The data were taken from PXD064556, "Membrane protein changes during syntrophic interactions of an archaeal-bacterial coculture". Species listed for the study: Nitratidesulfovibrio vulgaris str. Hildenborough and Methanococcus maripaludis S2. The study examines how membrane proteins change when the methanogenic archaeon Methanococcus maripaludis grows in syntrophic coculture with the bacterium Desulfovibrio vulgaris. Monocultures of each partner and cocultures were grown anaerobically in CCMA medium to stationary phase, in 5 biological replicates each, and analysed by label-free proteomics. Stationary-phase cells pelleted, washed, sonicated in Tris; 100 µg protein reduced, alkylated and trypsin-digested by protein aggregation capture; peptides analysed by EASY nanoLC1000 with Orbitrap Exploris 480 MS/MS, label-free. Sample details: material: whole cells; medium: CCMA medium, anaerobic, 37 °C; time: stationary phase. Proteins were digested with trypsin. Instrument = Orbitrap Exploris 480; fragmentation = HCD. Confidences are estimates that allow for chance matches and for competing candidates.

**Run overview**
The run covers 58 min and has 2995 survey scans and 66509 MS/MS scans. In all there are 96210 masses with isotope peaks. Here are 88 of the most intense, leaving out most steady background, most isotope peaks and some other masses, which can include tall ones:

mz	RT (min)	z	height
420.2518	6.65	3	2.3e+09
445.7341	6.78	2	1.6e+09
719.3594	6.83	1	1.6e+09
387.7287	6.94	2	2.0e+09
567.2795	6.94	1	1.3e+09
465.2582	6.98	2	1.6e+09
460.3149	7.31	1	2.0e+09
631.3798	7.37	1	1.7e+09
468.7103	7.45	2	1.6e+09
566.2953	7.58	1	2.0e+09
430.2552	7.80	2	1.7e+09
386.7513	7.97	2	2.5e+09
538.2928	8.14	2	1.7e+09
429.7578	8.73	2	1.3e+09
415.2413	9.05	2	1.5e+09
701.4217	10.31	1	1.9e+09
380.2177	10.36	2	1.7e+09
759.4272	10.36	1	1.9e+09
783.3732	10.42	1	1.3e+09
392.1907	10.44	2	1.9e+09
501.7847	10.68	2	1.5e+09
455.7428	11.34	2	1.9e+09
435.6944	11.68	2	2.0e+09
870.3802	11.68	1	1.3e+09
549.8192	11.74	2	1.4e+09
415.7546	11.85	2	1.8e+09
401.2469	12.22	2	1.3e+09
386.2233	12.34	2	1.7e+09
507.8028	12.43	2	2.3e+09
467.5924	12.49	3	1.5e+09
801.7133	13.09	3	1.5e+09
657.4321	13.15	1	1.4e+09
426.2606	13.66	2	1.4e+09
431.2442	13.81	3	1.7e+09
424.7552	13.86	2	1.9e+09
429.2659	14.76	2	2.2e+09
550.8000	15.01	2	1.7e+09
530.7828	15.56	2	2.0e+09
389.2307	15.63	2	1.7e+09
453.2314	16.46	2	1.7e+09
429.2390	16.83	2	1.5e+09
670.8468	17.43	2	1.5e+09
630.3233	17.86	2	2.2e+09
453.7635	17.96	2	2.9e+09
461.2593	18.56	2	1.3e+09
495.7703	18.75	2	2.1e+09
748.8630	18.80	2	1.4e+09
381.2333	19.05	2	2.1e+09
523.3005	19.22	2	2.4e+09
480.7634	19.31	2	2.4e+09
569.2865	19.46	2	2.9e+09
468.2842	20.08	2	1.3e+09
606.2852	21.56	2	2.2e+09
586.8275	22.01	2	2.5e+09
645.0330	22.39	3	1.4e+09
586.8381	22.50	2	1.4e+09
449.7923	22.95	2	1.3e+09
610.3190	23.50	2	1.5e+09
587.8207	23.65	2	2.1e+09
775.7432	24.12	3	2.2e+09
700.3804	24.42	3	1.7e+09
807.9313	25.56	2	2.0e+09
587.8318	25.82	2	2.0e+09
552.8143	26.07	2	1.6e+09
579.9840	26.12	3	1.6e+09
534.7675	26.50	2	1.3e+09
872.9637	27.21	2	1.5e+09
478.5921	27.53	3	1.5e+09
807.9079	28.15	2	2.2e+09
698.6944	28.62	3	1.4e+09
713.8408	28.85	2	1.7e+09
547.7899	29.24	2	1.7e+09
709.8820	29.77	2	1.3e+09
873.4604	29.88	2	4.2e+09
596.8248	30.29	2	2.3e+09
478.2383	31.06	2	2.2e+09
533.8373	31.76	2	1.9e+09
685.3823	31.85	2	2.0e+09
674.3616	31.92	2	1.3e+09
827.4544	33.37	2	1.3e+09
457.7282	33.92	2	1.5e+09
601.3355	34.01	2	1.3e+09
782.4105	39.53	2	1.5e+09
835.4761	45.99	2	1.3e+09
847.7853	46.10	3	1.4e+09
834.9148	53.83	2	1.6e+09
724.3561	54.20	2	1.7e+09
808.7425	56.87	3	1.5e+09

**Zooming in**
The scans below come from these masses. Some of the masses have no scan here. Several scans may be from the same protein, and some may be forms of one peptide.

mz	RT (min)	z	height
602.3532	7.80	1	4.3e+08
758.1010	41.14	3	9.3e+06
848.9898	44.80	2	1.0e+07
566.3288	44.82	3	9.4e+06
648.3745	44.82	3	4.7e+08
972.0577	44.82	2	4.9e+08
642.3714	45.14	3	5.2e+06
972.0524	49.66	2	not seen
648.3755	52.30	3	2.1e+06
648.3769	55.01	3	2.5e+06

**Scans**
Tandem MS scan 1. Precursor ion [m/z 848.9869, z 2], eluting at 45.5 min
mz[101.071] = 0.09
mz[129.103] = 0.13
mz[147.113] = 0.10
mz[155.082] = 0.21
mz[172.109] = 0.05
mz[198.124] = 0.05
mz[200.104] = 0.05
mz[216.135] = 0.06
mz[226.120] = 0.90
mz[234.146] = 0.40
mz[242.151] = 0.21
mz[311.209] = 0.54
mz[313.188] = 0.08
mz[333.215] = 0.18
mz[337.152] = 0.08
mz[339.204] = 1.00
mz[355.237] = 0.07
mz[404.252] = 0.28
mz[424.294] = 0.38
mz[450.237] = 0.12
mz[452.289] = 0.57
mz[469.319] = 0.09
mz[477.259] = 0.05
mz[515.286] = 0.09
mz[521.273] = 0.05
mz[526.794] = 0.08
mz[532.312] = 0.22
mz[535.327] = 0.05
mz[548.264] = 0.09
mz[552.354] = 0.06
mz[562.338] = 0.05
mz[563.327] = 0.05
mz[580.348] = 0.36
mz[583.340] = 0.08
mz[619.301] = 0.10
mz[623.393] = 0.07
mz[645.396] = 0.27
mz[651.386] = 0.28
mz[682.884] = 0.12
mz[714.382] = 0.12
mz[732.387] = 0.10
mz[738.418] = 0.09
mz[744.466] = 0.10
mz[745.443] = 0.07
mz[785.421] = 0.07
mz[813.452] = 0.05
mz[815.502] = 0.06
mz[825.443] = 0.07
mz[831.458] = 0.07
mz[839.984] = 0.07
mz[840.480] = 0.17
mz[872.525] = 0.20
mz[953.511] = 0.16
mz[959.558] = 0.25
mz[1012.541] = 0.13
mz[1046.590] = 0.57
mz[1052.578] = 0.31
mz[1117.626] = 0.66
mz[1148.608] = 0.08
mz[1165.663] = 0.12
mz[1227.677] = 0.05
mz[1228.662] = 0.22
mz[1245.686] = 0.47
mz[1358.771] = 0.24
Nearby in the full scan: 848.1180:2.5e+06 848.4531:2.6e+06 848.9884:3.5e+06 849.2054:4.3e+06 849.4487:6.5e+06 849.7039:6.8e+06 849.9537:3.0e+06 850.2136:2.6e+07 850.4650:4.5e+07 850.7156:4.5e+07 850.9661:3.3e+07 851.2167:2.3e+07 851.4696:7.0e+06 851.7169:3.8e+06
Candidate sequences:
1. PGALLQASSGAVLQAVSK, probability 0.99
Protein: Phosphate-binding protein (pstS, Q728X5, Nitratidesulfovibrio vulgaris)
Peak identities: immonium Q = 101.071, y_1-H2O = 129.103, y_1 = 147.113, b_2 = 155.082, internal QA-CO = 172.109, a_3 = 198.124, internal QA = 200.104, y_2-H2O = 216.135, b_3 = 226.120, y_2 = 234.146, internal LQ = 242.151, a_4 = 311.209, internal LQA = 313.188, y_3 = 333.215, b_4 = 339.204, internal LLQ = 355.237, y_4 = 404.252, a_5 = 424.294, b_5 = 452.289, y_5-NH3 = 515.286, y_5 = 532.312, a_6 = 552.354, b_6-H2O = 562.338, b_6-NH3 = 563.327, b_6 = 580.348, a_7 = 623.393, y_6 = 645.396, b_7 = 651.386, b_8 = 738.418, y_7 = 744.466, y_8 = 815.502, b_9 = 825.443, precursor-H2O^2+ = 839.984, precursor-NH3^2+ = 840.480, y_9 = 872.525, b_11 = 953.511, y_10 = 959.558, y_11 = 1046.590, b_12 = 1052.578, y_12 = 1117.626, b_13 = 1165.663, y_13-H2O = 1227.677, y_13-NH3 = 1228.662, y_13 = 1245.686, y_14 = 1358.771

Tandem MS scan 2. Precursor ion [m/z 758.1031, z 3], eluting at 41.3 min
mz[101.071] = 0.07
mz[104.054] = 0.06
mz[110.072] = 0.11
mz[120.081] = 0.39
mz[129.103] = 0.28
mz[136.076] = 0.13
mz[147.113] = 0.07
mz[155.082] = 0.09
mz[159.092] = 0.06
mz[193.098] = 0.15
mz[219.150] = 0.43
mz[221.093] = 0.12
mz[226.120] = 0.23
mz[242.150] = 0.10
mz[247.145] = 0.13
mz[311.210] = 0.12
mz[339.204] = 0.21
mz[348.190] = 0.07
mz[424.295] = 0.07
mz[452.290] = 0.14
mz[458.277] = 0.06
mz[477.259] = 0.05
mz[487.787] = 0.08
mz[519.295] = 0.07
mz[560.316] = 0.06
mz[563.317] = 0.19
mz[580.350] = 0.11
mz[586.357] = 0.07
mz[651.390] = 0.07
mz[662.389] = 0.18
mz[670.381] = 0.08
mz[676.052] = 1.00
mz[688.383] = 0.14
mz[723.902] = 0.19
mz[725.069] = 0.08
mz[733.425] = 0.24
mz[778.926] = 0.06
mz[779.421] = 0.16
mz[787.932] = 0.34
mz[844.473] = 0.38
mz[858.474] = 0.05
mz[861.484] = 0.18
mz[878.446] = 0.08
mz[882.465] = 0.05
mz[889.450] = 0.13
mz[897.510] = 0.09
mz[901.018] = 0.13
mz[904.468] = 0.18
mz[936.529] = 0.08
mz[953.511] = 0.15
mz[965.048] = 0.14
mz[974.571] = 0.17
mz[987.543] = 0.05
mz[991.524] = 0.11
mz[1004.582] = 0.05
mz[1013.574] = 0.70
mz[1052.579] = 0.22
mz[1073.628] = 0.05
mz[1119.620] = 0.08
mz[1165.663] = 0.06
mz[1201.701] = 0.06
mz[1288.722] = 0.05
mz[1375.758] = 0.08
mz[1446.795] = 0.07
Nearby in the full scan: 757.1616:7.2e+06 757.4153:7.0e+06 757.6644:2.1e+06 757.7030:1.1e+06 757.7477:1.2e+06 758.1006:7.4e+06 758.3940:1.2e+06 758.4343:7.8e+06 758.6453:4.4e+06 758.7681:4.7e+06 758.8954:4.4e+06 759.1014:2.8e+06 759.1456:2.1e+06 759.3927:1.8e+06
Candidate sequences:
1. VFPGALLQASSGAVLQAVSKNSK, probability 0.90
Protein: Phosphate-binding protein (pstS, Q728X5, Nitratidesulfovibrio vulgaris)
Peak identities: immonium Q = 101.071, immonium F = 120.081, y_1-H2O = 129.103, y_1 = 147.113, internal PG = 155.082, a_2 = 219.150, internal PGA = 226.120, internal LQ = 242.150, b_2 = 247.145, internal PGAL = 339.204, y_3 = 348.190, internal PGALL = 452.290, y_4-H2O = 458.277, y_9^2+ = 487.787, y_5 = 563.317, internal PGALLQ = 580.350, y_6 = 662.389, y_21^3+ = 676.052, y_14^2+ = 688.383, y_15^2+ = 723.902, y_22^3+ = 725.069, y_7 = 733.425, y_16-H2O^2+ = 778.926, y_16-NH3^2+ = 779.421, y_16^2+ = 787.932, y_17^2+ = 844.473, y_8 = 861.484, y_18^2+ = 901.018, y_19^2+ = 936.529, y_20^2+ = 965.048, y_9 = 974.571, y_21^2+ = 1013.574, y_10 = 1073.628, y_12 = 1201.701, y_13 = 1288.722, y_14 = 1375.758, y_15 = 1446.795

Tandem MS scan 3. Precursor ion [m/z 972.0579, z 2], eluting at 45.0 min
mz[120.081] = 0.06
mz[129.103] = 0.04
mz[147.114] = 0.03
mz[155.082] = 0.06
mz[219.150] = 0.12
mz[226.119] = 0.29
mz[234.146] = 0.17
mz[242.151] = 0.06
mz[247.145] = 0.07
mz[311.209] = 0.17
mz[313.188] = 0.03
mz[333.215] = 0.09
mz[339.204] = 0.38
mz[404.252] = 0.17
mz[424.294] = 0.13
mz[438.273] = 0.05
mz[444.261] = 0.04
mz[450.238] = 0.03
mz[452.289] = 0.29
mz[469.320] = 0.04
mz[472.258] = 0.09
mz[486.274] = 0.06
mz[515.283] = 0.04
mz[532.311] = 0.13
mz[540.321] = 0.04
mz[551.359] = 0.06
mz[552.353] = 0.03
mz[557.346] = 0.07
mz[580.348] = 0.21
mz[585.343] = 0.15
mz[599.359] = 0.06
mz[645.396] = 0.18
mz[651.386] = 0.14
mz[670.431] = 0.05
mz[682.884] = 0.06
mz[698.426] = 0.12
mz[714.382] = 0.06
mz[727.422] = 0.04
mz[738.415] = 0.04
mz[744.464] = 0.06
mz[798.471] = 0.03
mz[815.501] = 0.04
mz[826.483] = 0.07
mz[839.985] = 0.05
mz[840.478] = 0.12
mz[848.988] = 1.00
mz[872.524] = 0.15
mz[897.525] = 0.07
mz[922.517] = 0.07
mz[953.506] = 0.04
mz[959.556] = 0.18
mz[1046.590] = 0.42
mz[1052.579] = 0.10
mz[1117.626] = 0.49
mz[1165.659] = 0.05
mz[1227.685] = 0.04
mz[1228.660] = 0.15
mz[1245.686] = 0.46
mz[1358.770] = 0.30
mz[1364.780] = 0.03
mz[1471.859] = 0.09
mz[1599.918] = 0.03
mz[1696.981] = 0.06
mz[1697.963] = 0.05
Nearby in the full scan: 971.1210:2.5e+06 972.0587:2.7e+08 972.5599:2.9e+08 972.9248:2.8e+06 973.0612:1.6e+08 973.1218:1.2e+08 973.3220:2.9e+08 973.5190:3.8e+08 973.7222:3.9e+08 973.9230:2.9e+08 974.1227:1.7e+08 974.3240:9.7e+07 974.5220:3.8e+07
Compared with scan 1, this peptide measures about 246.14 Da heavier. The two peak together, so the shorter may have broken off the longer in the ion source. Recurring here: scan 1's y_7, y_8, y_9, y_10, y_11, y_12, y_13 and y_14. Shifted by that mass: scan 1's b_3 to 472.258 (b_5 here), b_4 to 585.343 (b_6 here), b_5 to 698.426 (b_7 here), b_6 to 826.483 (b_8 here), b_7 to 897.525 (b_9 here).
Candidate sequences:
1. VFPGALLQASSGAVLQAVSK, probability 0.99
Protein: Phosphate-binding protein (pstS, Q728X5, Nitratidesulfovibrio vulgaris)
Peak identities: immonium F = 120.081, y_1-H2O = 129.103, y_1 = 147.114, internal PG = 155.082, a_2 = 219.150, internal PGA = 226.119, y_2 = 234.146, internal LQ = 242.151, b_2 = 247.145, internal LQA = 313.188, y_3 = 333.215, internal PGAL = 339.204, y_4 = 404.252, a_5 = 444.261, internal PGALL = 452.289, b_5 = 472.258, y_5-NH3 = 515.283, y_5 = 532.311, a_6 = 557.346, internal PGALLQ = 580.348, b_6 = 585.343, y_6 = 645.396, a_7 = 670.431, b_7 = 698.426, y_7 = 744.464, y_8-NH3 = 798.471, y_8 = 815.501, b_8 = 826.483, y_18-H2O^2+ = 839.985, y_18-NH3^2+ = 840.478, y_18^2+ = 848.988, y_9 = 872.524, b_9 = 897.525, y_19^2+ = 922.517, y_10 = 959.556, y_11 = 1046.590, y_12 = 1117.626, y_13-H2O = 1227.685, y_13-NH3 = 1228.660, y_13 = 1245.686, y_14 = 1358.770, y_15 = 1471.859, y_17 = 1599.918, y_18 = 1696.981

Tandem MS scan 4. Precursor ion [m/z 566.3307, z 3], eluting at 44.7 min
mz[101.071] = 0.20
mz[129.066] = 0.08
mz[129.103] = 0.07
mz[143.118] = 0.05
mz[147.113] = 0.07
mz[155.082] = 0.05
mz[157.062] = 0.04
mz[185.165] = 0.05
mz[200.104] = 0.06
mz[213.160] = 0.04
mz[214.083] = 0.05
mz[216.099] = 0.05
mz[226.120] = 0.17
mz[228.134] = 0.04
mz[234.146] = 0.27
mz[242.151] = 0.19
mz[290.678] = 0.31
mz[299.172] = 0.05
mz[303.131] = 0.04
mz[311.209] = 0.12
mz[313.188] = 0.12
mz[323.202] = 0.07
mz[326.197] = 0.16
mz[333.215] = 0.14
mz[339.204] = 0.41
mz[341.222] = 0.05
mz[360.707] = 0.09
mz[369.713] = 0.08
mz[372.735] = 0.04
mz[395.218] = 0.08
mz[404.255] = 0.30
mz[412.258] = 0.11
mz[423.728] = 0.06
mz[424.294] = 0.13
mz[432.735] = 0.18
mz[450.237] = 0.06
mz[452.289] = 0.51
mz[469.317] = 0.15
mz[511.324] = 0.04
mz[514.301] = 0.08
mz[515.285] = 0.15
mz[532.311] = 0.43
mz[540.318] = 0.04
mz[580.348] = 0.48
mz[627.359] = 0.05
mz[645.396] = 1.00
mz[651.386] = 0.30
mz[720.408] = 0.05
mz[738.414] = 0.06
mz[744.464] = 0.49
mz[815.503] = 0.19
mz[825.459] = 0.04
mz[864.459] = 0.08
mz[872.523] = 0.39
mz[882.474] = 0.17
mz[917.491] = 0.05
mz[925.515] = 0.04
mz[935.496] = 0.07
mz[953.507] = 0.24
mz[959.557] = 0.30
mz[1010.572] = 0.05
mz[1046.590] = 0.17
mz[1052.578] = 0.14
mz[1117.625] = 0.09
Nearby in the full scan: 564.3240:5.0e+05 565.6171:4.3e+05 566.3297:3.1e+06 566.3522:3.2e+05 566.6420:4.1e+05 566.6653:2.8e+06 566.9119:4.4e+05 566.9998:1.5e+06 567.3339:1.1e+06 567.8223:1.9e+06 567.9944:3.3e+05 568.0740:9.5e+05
The same neutral mass as scan 1, at another charge. Shared peaks include that scan's y_5, y_6, y_7, y_8, y_9, y_10, y_11 and y_12.
Candidate sequences:
1. PGALLQASSGAVLQAVSK, probability 0.99
Protein: Phosphate-binding protein (pstS, Q728X5, Nitratidesulfovibrio vulgaris)
Peak identities: immonium Q = 101.071, internal GA = 129.066, y_1-H2O = 129.103, y_1 = 147.113, b_2 = 155.082, internal VL-CO = 185.165, internal QA = 200.104, internal VL = 213.160, internal SGA = 216.099, b_3 = 226.120, internal GAV = 228.134, y_2 = 234.146, internal LQ = 242.151, internal QAV = 299.172, internal ASSG = 303.131, a_4 = 311.209, internal LQA = 313.188, y_6^2+ = 323.202, y_3 = 333.215, b_4 = 339.204, internal VLQ = 341.222, y_7^2+ = 372.735, y_4 = 404.255, internal AVLQ = 412.258, a_5 = 424.294, b_5 = 452.289, y_5-H2O = 514.301, y_5-NH3 = 515.285, y_5 = 532.311, b_6 = 580.348, y_6 = 645.396, b_7 = 651.386, b_8-H2O = 720.408, b_8 = 738.414, y_7 = 744.464, y_8 = 815.503, b_10-H2O = 864.459, y_9 = 872.523, b_10 = 882.474, a_11 = 925.515, b_11-H2O = 935.496, b_11 = 953.507, y_10 = 959.557, y_11 = 1046.590, b_12 = 1052.578, y_12 = 1117.625

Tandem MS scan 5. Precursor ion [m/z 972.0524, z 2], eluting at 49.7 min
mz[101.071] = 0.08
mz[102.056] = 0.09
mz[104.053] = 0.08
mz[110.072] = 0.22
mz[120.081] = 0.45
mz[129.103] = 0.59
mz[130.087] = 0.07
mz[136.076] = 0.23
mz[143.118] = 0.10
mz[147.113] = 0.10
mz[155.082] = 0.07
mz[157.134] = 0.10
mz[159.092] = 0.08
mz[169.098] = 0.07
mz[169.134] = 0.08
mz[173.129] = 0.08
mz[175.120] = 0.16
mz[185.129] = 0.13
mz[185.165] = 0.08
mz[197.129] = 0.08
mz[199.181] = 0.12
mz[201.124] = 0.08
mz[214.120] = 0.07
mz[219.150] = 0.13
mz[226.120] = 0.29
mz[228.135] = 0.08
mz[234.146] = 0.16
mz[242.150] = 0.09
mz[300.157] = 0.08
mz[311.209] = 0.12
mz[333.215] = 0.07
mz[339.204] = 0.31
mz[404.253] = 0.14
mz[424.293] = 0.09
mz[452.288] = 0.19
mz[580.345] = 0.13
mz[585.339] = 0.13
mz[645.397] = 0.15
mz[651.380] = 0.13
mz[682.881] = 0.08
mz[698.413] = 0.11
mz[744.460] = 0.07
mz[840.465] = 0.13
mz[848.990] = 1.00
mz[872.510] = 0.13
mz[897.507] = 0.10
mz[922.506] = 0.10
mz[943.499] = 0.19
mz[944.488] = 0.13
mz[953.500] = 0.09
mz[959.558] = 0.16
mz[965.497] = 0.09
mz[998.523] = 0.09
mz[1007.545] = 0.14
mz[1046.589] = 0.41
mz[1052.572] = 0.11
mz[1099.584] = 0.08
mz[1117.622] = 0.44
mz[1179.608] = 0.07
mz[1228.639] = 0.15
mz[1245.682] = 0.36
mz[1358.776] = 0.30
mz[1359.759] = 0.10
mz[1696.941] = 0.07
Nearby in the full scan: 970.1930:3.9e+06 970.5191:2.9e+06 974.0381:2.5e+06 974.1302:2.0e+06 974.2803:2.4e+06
The same precursor as scan 3, but 5 min later. The peaks in common include that scan's y_9, y_10, y_11, y_12, y_13, y_14, y_18^2+ and y_19^2+.
Candidate sequences:
1. VFPGALLQASSGAVLQAVSK, probability 0.99
Protein: Phosphate-binding protein (pstS, Q728X5, Nitratidesulfovibrio vulgaris)
Peak identities: immonium Q = 101.071, immonium F = 120.081, y_1-H2O = 129.103, y_1-NH3 = 130.087, y_1 = 147.113, internal PG = 155.082, internal AL-CO = 157.134, internal AL = 185.129, a_2 = 219.150, internal PGA = 226.120, internal GAV = 228.135, y_2 = 234.146, internal LQ = 242.150, y_3 = 333.215, internal PGAL = 339.204, y_4 = 404.253, internal PGALL = 452.288, internal PGALLQ = 580.345, b_6 = 585.339, y_6 = 645.397, b_7 = 698.413, y_7 = 744.460, y_18-NH3^2+ = 840.465, y_18^2+ = 848.990, y_9 = 872.510, b_9 = 897.507, y_19^2+ = 922.506, y_10 = 959.558, y_11 = 1046.589, y_12 = 1117.622, y_13-NH3 = 1228.639, y_13 = 1245.682, y_14 = 1358.776, y_18 = 1696.941

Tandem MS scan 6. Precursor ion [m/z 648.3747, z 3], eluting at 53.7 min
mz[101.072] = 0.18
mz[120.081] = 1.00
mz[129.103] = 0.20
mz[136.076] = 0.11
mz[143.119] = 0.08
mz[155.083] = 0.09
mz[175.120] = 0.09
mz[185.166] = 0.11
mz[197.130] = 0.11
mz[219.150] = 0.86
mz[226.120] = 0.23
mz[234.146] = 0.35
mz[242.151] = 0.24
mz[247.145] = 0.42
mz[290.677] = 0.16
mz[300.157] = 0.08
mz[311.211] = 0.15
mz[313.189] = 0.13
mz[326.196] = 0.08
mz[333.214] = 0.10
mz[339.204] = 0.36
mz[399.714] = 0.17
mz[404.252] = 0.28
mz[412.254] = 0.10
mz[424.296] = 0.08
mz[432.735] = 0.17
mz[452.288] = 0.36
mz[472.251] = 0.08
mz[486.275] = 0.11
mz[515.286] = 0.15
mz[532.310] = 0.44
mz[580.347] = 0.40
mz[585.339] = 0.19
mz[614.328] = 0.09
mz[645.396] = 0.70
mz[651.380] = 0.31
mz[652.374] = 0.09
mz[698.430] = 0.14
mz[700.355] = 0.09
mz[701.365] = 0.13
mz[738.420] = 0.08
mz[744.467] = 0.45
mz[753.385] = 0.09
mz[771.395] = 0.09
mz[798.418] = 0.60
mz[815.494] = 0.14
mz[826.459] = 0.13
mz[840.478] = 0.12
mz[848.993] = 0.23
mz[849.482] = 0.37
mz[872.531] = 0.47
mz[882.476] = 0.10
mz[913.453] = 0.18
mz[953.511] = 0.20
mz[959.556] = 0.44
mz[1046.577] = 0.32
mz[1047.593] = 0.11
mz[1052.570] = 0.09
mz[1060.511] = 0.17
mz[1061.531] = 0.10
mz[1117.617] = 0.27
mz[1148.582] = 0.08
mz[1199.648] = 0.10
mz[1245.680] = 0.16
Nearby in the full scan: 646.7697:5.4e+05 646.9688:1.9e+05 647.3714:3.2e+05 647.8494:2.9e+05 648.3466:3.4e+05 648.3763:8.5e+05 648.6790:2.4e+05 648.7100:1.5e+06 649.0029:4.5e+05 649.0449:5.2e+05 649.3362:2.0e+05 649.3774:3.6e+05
The same neutral mass as scan 3, in a different charge state, but 9 min later. Shared peaks include scan 3's y_7, y_8, y_9, y_10, y_11, y_12, y_13 and y_18^2+.
Candidate sequences:
1. VFPGALLQASSGAVLQAVSK, probability 0.99
Protein: Phosphate-binding protein (pstS, Q728X5, Nitratidesulfovibrio vulgaris)
Peak identities: immonium Q = 101.072, immonium F = 120.081, y_1-H2O = 129.103, internal PG = 155.083, a_2 = 219.150, internal PGA = 226.120, y_2 = 234.146, internal LQ = 242.151, b_2 = 247.145, internal LQA = 313.189, y_3 = 333.214, internal PGAL = 339.204, y_4 = 404.252, internal AVLQ = 412.254, internal PGALL = 452.288, b_5 = 472.251, y_5-NH3 = 515.286, y_5 = 532.310, internal PGALLQ = 580.347, b_6 = 585.339, y_13-H2O^2+ = 614.328, y_6 = 645.396, b_7 = 698.430, y_7 = 744.467, y_8 = 815.494, y_18-NH3^2+ = 840.478, y_18^2+ = 848.993, y_9 = 872.531, y_10 = 959.556, y_11 = 1046.577, y_12 = 1117.617, b_13 = 1199.648, y_13 = 1245.680

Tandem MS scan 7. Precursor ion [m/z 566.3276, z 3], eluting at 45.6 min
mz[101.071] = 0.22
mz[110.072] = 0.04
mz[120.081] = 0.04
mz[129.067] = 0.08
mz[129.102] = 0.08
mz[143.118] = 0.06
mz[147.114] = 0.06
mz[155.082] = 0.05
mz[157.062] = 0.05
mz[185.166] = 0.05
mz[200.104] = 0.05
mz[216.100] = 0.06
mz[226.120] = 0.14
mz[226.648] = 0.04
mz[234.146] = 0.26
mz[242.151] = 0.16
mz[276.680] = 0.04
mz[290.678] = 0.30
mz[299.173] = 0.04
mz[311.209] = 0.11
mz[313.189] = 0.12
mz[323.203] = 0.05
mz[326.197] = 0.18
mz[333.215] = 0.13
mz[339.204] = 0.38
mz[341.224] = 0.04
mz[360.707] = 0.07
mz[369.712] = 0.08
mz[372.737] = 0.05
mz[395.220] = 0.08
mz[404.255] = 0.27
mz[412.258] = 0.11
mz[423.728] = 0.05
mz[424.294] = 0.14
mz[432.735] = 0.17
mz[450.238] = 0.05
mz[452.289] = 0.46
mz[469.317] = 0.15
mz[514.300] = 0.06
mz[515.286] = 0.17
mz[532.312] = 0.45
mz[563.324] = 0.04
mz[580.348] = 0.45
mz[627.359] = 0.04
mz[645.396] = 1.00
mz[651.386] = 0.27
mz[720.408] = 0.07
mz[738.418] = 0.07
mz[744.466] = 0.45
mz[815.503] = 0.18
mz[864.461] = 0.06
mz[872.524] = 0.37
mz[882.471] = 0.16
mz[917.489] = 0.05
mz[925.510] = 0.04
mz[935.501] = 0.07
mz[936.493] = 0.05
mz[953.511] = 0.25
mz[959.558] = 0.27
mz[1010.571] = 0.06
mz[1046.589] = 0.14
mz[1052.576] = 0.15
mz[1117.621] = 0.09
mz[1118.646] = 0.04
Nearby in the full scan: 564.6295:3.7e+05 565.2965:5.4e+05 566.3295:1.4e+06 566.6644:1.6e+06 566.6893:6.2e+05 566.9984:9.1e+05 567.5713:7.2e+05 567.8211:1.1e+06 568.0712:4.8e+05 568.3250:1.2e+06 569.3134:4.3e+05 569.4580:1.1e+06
The same neutral mass as scan 1, in a different charge state and at about the same time. Recurring here: scan 1's y_5, y_6, y_7, y_8, y_9, y_10, y_11 and y_12.
Candidate sequences:
1. PGALLQASSGAVLQAVSK, probability 0.99
Protein: Phosphate-binding protein (pstS, Q728X5, Nitratidesulfovibrio vulgaris)
Peak identities: immonium Q = 101.071, internal GA = 129.067, y_1-H2O = 129.102, y_1 = 147.114, b_2 = 155.082, internal QA = 200.104, internal SGA = 216.100, b_3 = 226.120, y_2 = 234.146, internal LQ = 242.151, internal QAV = 299.173, a_4 = 311.209, internal LQA = 313.189, y_6^2+ = 323.203, y_3 = 333.215, b_4 = 339.204, y_7^2+ = 372.737, y_4 = 404.255, internal AVLQ = 412.258, a_5 = 424.294, b_5 = 452.289, y_5-H2O = 514.300, y_5-NH3 = 515.286, y_5 = 532.312, b_6-NH3 = 563.324, b_6 = 580.348, y_6 = 645.396, b_7 = 651.386, b_8-H2O = 720.408, b_8 = 738.418, y_7 = 744.466, y_8 = 815.503, b_10-H2O = 864.461, y_9 = 872.524, b_10 = 882.471, a_11 = 925.510, b_11-H2O = 935.501, b_11 = 953.511, y_10 = 959.558, y_11 = 1046.589, b_12 = 1052.576, y_12 = 1117.621

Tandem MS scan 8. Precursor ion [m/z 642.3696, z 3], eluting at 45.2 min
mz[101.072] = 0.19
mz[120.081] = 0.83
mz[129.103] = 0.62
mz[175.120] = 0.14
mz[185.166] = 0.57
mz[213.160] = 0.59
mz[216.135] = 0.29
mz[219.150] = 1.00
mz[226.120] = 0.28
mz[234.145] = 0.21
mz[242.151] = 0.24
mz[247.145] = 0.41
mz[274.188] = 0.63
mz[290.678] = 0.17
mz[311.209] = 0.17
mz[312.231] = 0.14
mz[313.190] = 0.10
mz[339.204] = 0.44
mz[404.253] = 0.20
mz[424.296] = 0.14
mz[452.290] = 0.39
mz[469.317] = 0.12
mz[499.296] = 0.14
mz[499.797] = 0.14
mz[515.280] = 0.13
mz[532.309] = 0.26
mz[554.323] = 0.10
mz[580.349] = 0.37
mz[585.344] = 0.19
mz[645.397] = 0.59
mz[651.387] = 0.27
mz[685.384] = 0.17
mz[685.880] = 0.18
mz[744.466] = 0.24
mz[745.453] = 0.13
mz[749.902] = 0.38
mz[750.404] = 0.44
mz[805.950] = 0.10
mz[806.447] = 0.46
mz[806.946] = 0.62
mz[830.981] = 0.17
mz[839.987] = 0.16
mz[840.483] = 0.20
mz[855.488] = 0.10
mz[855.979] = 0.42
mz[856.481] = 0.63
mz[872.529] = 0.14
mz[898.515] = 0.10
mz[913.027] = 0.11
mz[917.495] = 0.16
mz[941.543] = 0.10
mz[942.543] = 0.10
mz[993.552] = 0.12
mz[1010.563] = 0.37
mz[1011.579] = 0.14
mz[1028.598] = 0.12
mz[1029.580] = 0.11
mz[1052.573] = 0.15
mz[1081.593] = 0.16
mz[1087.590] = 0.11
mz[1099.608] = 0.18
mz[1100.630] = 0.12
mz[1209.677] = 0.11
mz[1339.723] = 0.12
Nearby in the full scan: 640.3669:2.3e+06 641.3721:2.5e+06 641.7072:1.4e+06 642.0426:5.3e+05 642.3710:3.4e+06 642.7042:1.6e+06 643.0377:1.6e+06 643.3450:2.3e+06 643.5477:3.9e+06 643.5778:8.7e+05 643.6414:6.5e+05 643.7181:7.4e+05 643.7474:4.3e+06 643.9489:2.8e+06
Against scan 5, the neutral mass is about 18.00 Da lighter. Recurring here: that scan's b_6, y_2, y_4, y_6, y_7 and y_9. Shifted by that mass, divided by the ion's charge: scan 5's y_10 to 941.543, y_11 to 1028.598, y_12 to 1099.608, y_18^2+ to 839.987.
Candidate sequences:
1. VFPGALLQASS(-h2o)GAVLQAVSK, probability 0.60
2. VFPGALLQAS(-h2o)SGAVLQAVSK, probability 0.30
The peaks do not settle the modification site.
Protein: Phosphate-binding protein (pstS, Q728X5, Nitratidesulfovibrio vulgaris)
Peak identities under the best match: immonium Q = 101.072, immonium F = 120.081, y_1-H2O = 129.103, y_2-H2O = 216.135, a_2 = 219.150, internal PGA = 226.120, y_2 = 234.145, internal GAL = 242.151, b_2 = 247.145, internal LQA = 313.190, internal PGAL = 339.204, y_4 = 404.253, internal PGALL = 452.290, y_5-NH3 = 515.280, y_5 = 532.309, internal PGALLQ = 580.349, b_6 = 585.344, y_6 = 645.397, y_7 = 744.466, y_18-H2O^2+ = 830.981, y_18^2+ = 839.987, y_18^2+ isotope = 840.483, y_9-NH3 = 855.488, y_9 = 872.529, y_10 = 941.543, y_10 isotope = 942.543, y_11-H2O = 1010.563, y_11 = 1028.598, y_12-H2O = 1081.593, y_12 = 1099.608, y_13-H2O = 1209.677

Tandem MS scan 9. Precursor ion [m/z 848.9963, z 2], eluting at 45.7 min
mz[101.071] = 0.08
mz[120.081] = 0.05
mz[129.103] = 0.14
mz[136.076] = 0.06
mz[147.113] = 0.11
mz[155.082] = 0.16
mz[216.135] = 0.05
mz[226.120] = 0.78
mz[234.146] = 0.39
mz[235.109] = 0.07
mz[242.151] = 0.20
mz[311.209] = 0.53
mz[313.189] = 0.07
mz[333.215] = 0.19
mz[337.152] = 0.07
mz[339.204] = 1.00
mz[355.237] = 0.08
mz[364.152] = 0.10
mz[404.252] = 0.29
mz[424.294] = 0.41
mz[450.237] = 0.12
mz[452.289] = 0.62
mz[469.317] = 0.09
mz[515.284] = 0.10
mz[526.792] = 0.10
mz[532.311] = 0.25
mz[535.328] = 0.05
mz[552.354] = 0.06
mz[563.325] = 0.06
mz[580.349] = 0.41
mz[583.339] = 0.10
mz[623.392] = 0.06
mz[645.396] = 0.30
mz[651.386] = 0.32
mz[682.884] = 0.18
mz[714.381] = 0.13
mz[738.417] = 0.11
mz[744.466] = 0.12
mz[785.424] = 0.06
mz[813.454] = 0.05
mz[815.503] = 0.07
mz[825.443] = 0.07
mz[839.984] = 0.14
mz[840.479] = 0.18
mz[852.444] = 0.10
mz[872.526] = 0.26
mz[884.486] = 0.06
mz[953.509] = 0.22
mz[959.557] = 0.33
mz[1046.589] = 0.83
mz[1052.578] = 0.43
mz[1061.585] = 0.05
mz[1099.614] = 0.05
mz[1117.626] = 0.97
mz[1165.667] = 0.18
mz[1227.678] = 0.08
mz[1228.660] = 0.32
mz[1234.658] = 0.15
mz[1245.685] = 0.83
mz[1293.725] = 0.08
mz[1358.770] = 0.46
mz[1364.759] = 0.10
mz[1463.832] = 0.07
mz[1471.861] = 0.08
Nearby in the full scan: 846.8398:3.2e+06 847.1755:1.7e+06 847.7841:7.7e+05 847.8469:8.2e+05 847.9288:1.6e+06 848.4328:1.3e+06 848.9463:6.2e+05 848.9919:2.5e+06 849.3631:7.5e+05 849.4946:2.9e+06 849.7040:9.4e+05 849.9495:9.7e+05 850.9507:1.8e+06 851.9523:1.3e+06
The same neutral mass as scan 4, in a different charge state. Shared peaks include that scan's y_5, y_6, y_7, y_8, y_9, y_10, y_11 and y_12.
Candidate sequences:
1. PGALLQASSGAVLQAVSK, probability 0.90
Protein: Phosphate-binding protein (pstS, Q728X5, Nitratidesulfovibrio vulgaris)
Peak identities: immonium Q = 101.071, y_1-H2O = 129.103, y_1 = 147.113, b_2 = 155.082, y_2-H2O = 216.135, b_3 = 226.120, y_2 = 234.146, internal LQ = 242.151, a_4 = 311.209, internal LQA = 313.189, y_3 = 333.215, b_4 = 339.204, internal LLQ = 355.237, y_4 = 404.252, a_5 = 424.294, b_5 = 452.289, y_5-NH3 = 515.284, y_5 = 532.311, a_6 = 552.354, b_6-NH3 = 563.325, b_6 = 580.349, a_7 = 623.392, y_6 = 645.396, b_7 = 651.386, b_8 = 738.417, y_7 = 744.466, y_8 = 815.503, b_9 = 825.443, precursor-H2O^2+ = 839.984, precursor-NH3^2+ = 840.479, y_9 = 872.526, b_11 = 953.509, y_10 = 959.557, y_11 = 1046.589, b_12 = 1052.578, y_12-H2O = 1099.614, y_12 = 1117.626, b_13 = 1165.667, y_13-H2O = 1227.678, y_13-NH3 = 1228.660, y_13 = 1245.685, b_14 = 1293.725, y_14 = 1358.770, b_15 = 1364.759, b_16 = 1463.832, y_15 = 1471.861

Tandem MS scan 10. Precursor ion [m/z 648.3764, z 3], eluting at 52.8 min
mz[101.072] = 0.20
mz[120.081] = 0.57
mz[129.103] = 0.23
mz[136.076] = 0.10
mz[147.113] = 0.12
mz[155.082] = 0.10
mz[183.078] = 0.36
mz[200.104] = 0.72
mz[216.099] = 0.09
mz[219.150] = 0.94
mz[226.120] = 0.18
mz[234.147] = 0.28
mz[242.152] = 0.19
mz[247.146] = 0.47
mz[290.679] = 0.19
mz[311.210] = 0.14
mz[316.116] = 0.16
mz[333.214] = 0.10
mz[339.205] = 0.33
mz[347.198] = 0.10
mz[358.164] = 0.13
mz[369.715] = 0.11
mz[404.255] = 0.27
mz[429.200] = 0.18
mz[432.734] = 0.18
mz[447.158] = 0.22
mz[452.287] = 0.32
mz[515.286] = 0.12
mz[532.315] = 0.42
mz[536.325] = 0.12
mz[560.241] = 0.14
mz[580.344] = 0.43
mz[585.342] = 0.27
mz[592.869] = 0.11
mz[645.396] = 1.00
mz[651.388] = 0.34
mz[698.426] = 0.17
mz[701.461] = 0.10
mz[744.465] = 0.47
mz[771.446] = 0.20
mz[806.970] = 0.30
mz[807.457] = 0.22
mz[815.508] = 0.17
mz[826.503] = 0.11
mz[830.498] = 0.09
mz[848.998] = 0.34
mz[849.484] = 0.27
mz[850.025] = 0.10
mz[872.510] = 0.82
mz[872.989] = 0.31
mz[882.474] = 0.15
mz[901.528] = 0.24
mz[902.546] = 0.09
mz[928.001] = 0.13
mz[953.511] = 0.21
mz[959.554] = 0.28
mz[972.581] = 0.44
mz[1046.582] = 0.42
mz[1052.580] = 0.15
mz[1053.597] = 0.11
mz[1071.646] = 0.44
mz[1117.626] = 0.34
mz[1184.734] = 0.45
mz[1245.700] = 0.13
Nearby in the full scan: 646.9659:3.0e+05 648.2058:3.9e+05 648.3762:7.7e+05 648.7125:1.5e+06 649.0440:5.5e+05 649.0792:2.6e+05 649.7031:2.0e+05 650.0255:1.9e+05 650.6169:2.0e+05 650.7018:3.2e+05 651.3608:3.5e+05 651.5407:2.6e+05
Same precursor as scan 6. Recurring here: scan 6's y_6, y_7, y_8, y_10, y_11, y_12, y_13 and y_18^2+.
Candidate sequences:
1. VFPGALLQASSGAVLQAVSK, probability 0.99
Protein: Phosphate-binding protein (pstS, Q728X5, Nitratidesulfovibrio vulgaris)
Peak identities: immonium Q = 101.072, immonium F = 120.081, y_1-H2O = 129.103, y_1 = 147.113, internal PG = 155.082, internal SGA = 216.099, a_2 = 219.150, internal PGA = 226.120, y_2 = 234.147, internal LQ = 242.152, b_2 = 247.146, y_3 = 333.214, internal PGAL = 339.205, y_4 = 404.255, internal PGALL = 452.287, y_5-NH3 = 515.286, y_5 = 532.315, internal PGALLQ = 580.344, b_6 = 585.342, y_6 = 645.396, b_7 = 698.426, y_7 = 744.465, y_8 = 815.508, y_18^2+ = 848.998, y_9 = 872.510, y_10 = 959.554, y_11 = 1046.582, y_12 = 1117.626, y_13 = 1245.700
Likely also present: AQMADEIIVAAEKLLAEK/3 at m/z 648.36, with b_2 = 200.104, y_6 = 701.461, y_7 = 830.498, y_9 = 972.581, y_10 = 1071.646, y_11 = 1184.734

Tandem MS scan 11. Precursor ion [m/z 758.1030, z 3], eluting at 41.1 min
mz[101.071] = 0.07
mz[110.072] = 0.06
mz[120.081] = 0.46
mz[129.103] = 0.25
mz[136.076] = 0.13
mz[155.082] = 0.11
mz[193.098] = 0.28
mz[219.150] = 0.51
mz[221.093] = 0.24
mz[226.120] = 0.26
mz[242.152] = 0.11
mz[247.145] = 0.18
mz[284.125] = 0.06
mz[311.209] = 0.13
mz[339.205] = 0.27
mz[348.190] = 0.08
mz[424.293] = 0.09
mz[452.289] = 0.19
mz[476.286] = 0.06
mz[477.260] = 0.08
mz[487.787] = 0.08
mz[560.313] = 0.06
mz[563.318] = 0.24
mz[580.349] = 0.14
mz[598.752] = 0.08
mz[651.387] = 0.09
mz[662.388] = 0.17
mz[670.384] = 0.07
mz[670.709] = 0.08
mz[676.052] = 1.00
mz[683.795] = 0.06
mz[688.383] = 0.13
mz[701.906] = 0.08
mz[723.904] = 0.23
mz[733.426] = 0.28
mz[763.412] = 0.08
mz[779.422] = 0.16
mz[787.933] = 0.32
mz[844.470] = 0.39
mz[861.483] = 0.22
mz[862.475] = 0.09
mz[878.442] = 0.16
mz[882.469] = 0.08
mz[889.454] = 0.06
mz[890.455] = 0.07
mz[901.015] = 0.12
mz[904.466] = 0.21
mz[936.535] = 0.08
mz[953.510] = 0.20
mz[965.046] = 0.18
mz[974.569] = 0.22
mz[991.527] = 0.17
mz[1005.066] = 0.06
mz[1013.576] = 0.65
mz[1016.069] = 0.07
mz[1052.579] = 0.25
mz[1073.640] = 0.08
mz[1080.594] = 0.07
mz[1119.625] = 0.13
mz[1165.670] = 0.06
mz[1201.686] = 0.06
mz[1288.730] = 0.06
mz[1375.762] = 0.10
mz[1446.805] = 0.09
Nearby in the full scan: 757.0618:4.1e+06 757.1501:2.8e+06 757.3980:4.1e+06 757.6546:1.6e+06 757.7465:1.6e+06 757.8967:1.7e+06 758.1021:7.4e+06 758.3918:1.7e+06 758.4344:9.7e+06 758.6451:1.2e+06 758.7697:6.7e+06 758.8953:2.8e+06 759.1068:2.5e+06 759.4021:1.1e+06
Same precursor as scan 2 and at about the same time. The peaks in common include scan 2's y_15^2+, y_16^2+, y_17^2+, y_18^2+, y_19^2+, y_20^2+, y_21^2+ and y_21^3+.
Candidate sequences:
1. VFPGALLQASSGAVLQAVSKNSK, probability 0.99
Protein: Phosphate-binding protein (pstS, Q728X5, Nitratidesulfovibrio vulgaris)
Peak identities: immonium Q = 101.071, immonium F = 120.081, y_1-H2O = 129.103, internal PG = 155.082, a_2 = 219.150, internal PGA = 226.120, internal LQ = 242.152, b_2 = 247.145, internal PGAL = 339.205, y_3 = 348.190, internal PGALL = 452.289, y_4 = 476.286, y_9^2+ = 487.787, y_5 = 563.318, internal PGALLQ = 580.349, y_6 = 662.388, y_21^3+ = 676.052, y_14^2+ = 688.383, y_15^2+ = 723.904, y_7 = 733.426, y_16-NH3^2+ = 779.422, y_16^2+ = 787.933, y_17^2+ = 844.470, y_8 = 861.483, y_18^2+ = 901.015, y_19^2+ = 936.535, y_20^2+ = 965.046, y_9 = 974.569, y_21-NH3^2+ = 1005.066, y_21^2+ = 1013.576, y_10 = 1073.640, y_12 = 1201.686, y_13 = 1288.730, y_14 = 1375.762, y_15 = 1446.805

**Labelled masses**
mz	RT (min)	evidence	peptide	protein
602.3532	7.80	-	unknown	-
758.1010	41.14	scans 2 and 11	VFPGALLQASSGAVLQAVSKNSK	pstS
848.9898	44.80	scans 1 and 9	PGALLQASSGAVLQAVSK	pstS
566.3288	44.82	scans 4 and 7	PGALLQASSGAVLQAVSK	pstS
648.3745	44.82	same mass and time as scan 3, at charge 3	VFPGALLQASSGAVLQAVSK	pstS
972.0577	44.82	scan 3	VFPGALLQASSGAVLQAVSK	pstS
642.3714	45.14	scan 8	VFPGALLQASS(-h2o)GAVLQAVSK (site uncertain)	pstS
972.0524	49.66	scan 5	VFPGALLQASSGAVLQAVSK	pstS
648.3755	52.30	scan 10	VFPGALLQASSGAVLQAVSK	pstS
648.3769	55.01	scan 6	VFPGALLQASSGAVLQAVSK	pstS

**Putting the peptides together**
- Scans 1, 2, 3, 4, 5, 6, 7, 8, 9, 10 and 11: 3 peptides of Phosphate-binding protein (pstS, Q728X5, Nitratidesulfovibrio vulgaris). These scans cover residues 171-193 of its 270 residues.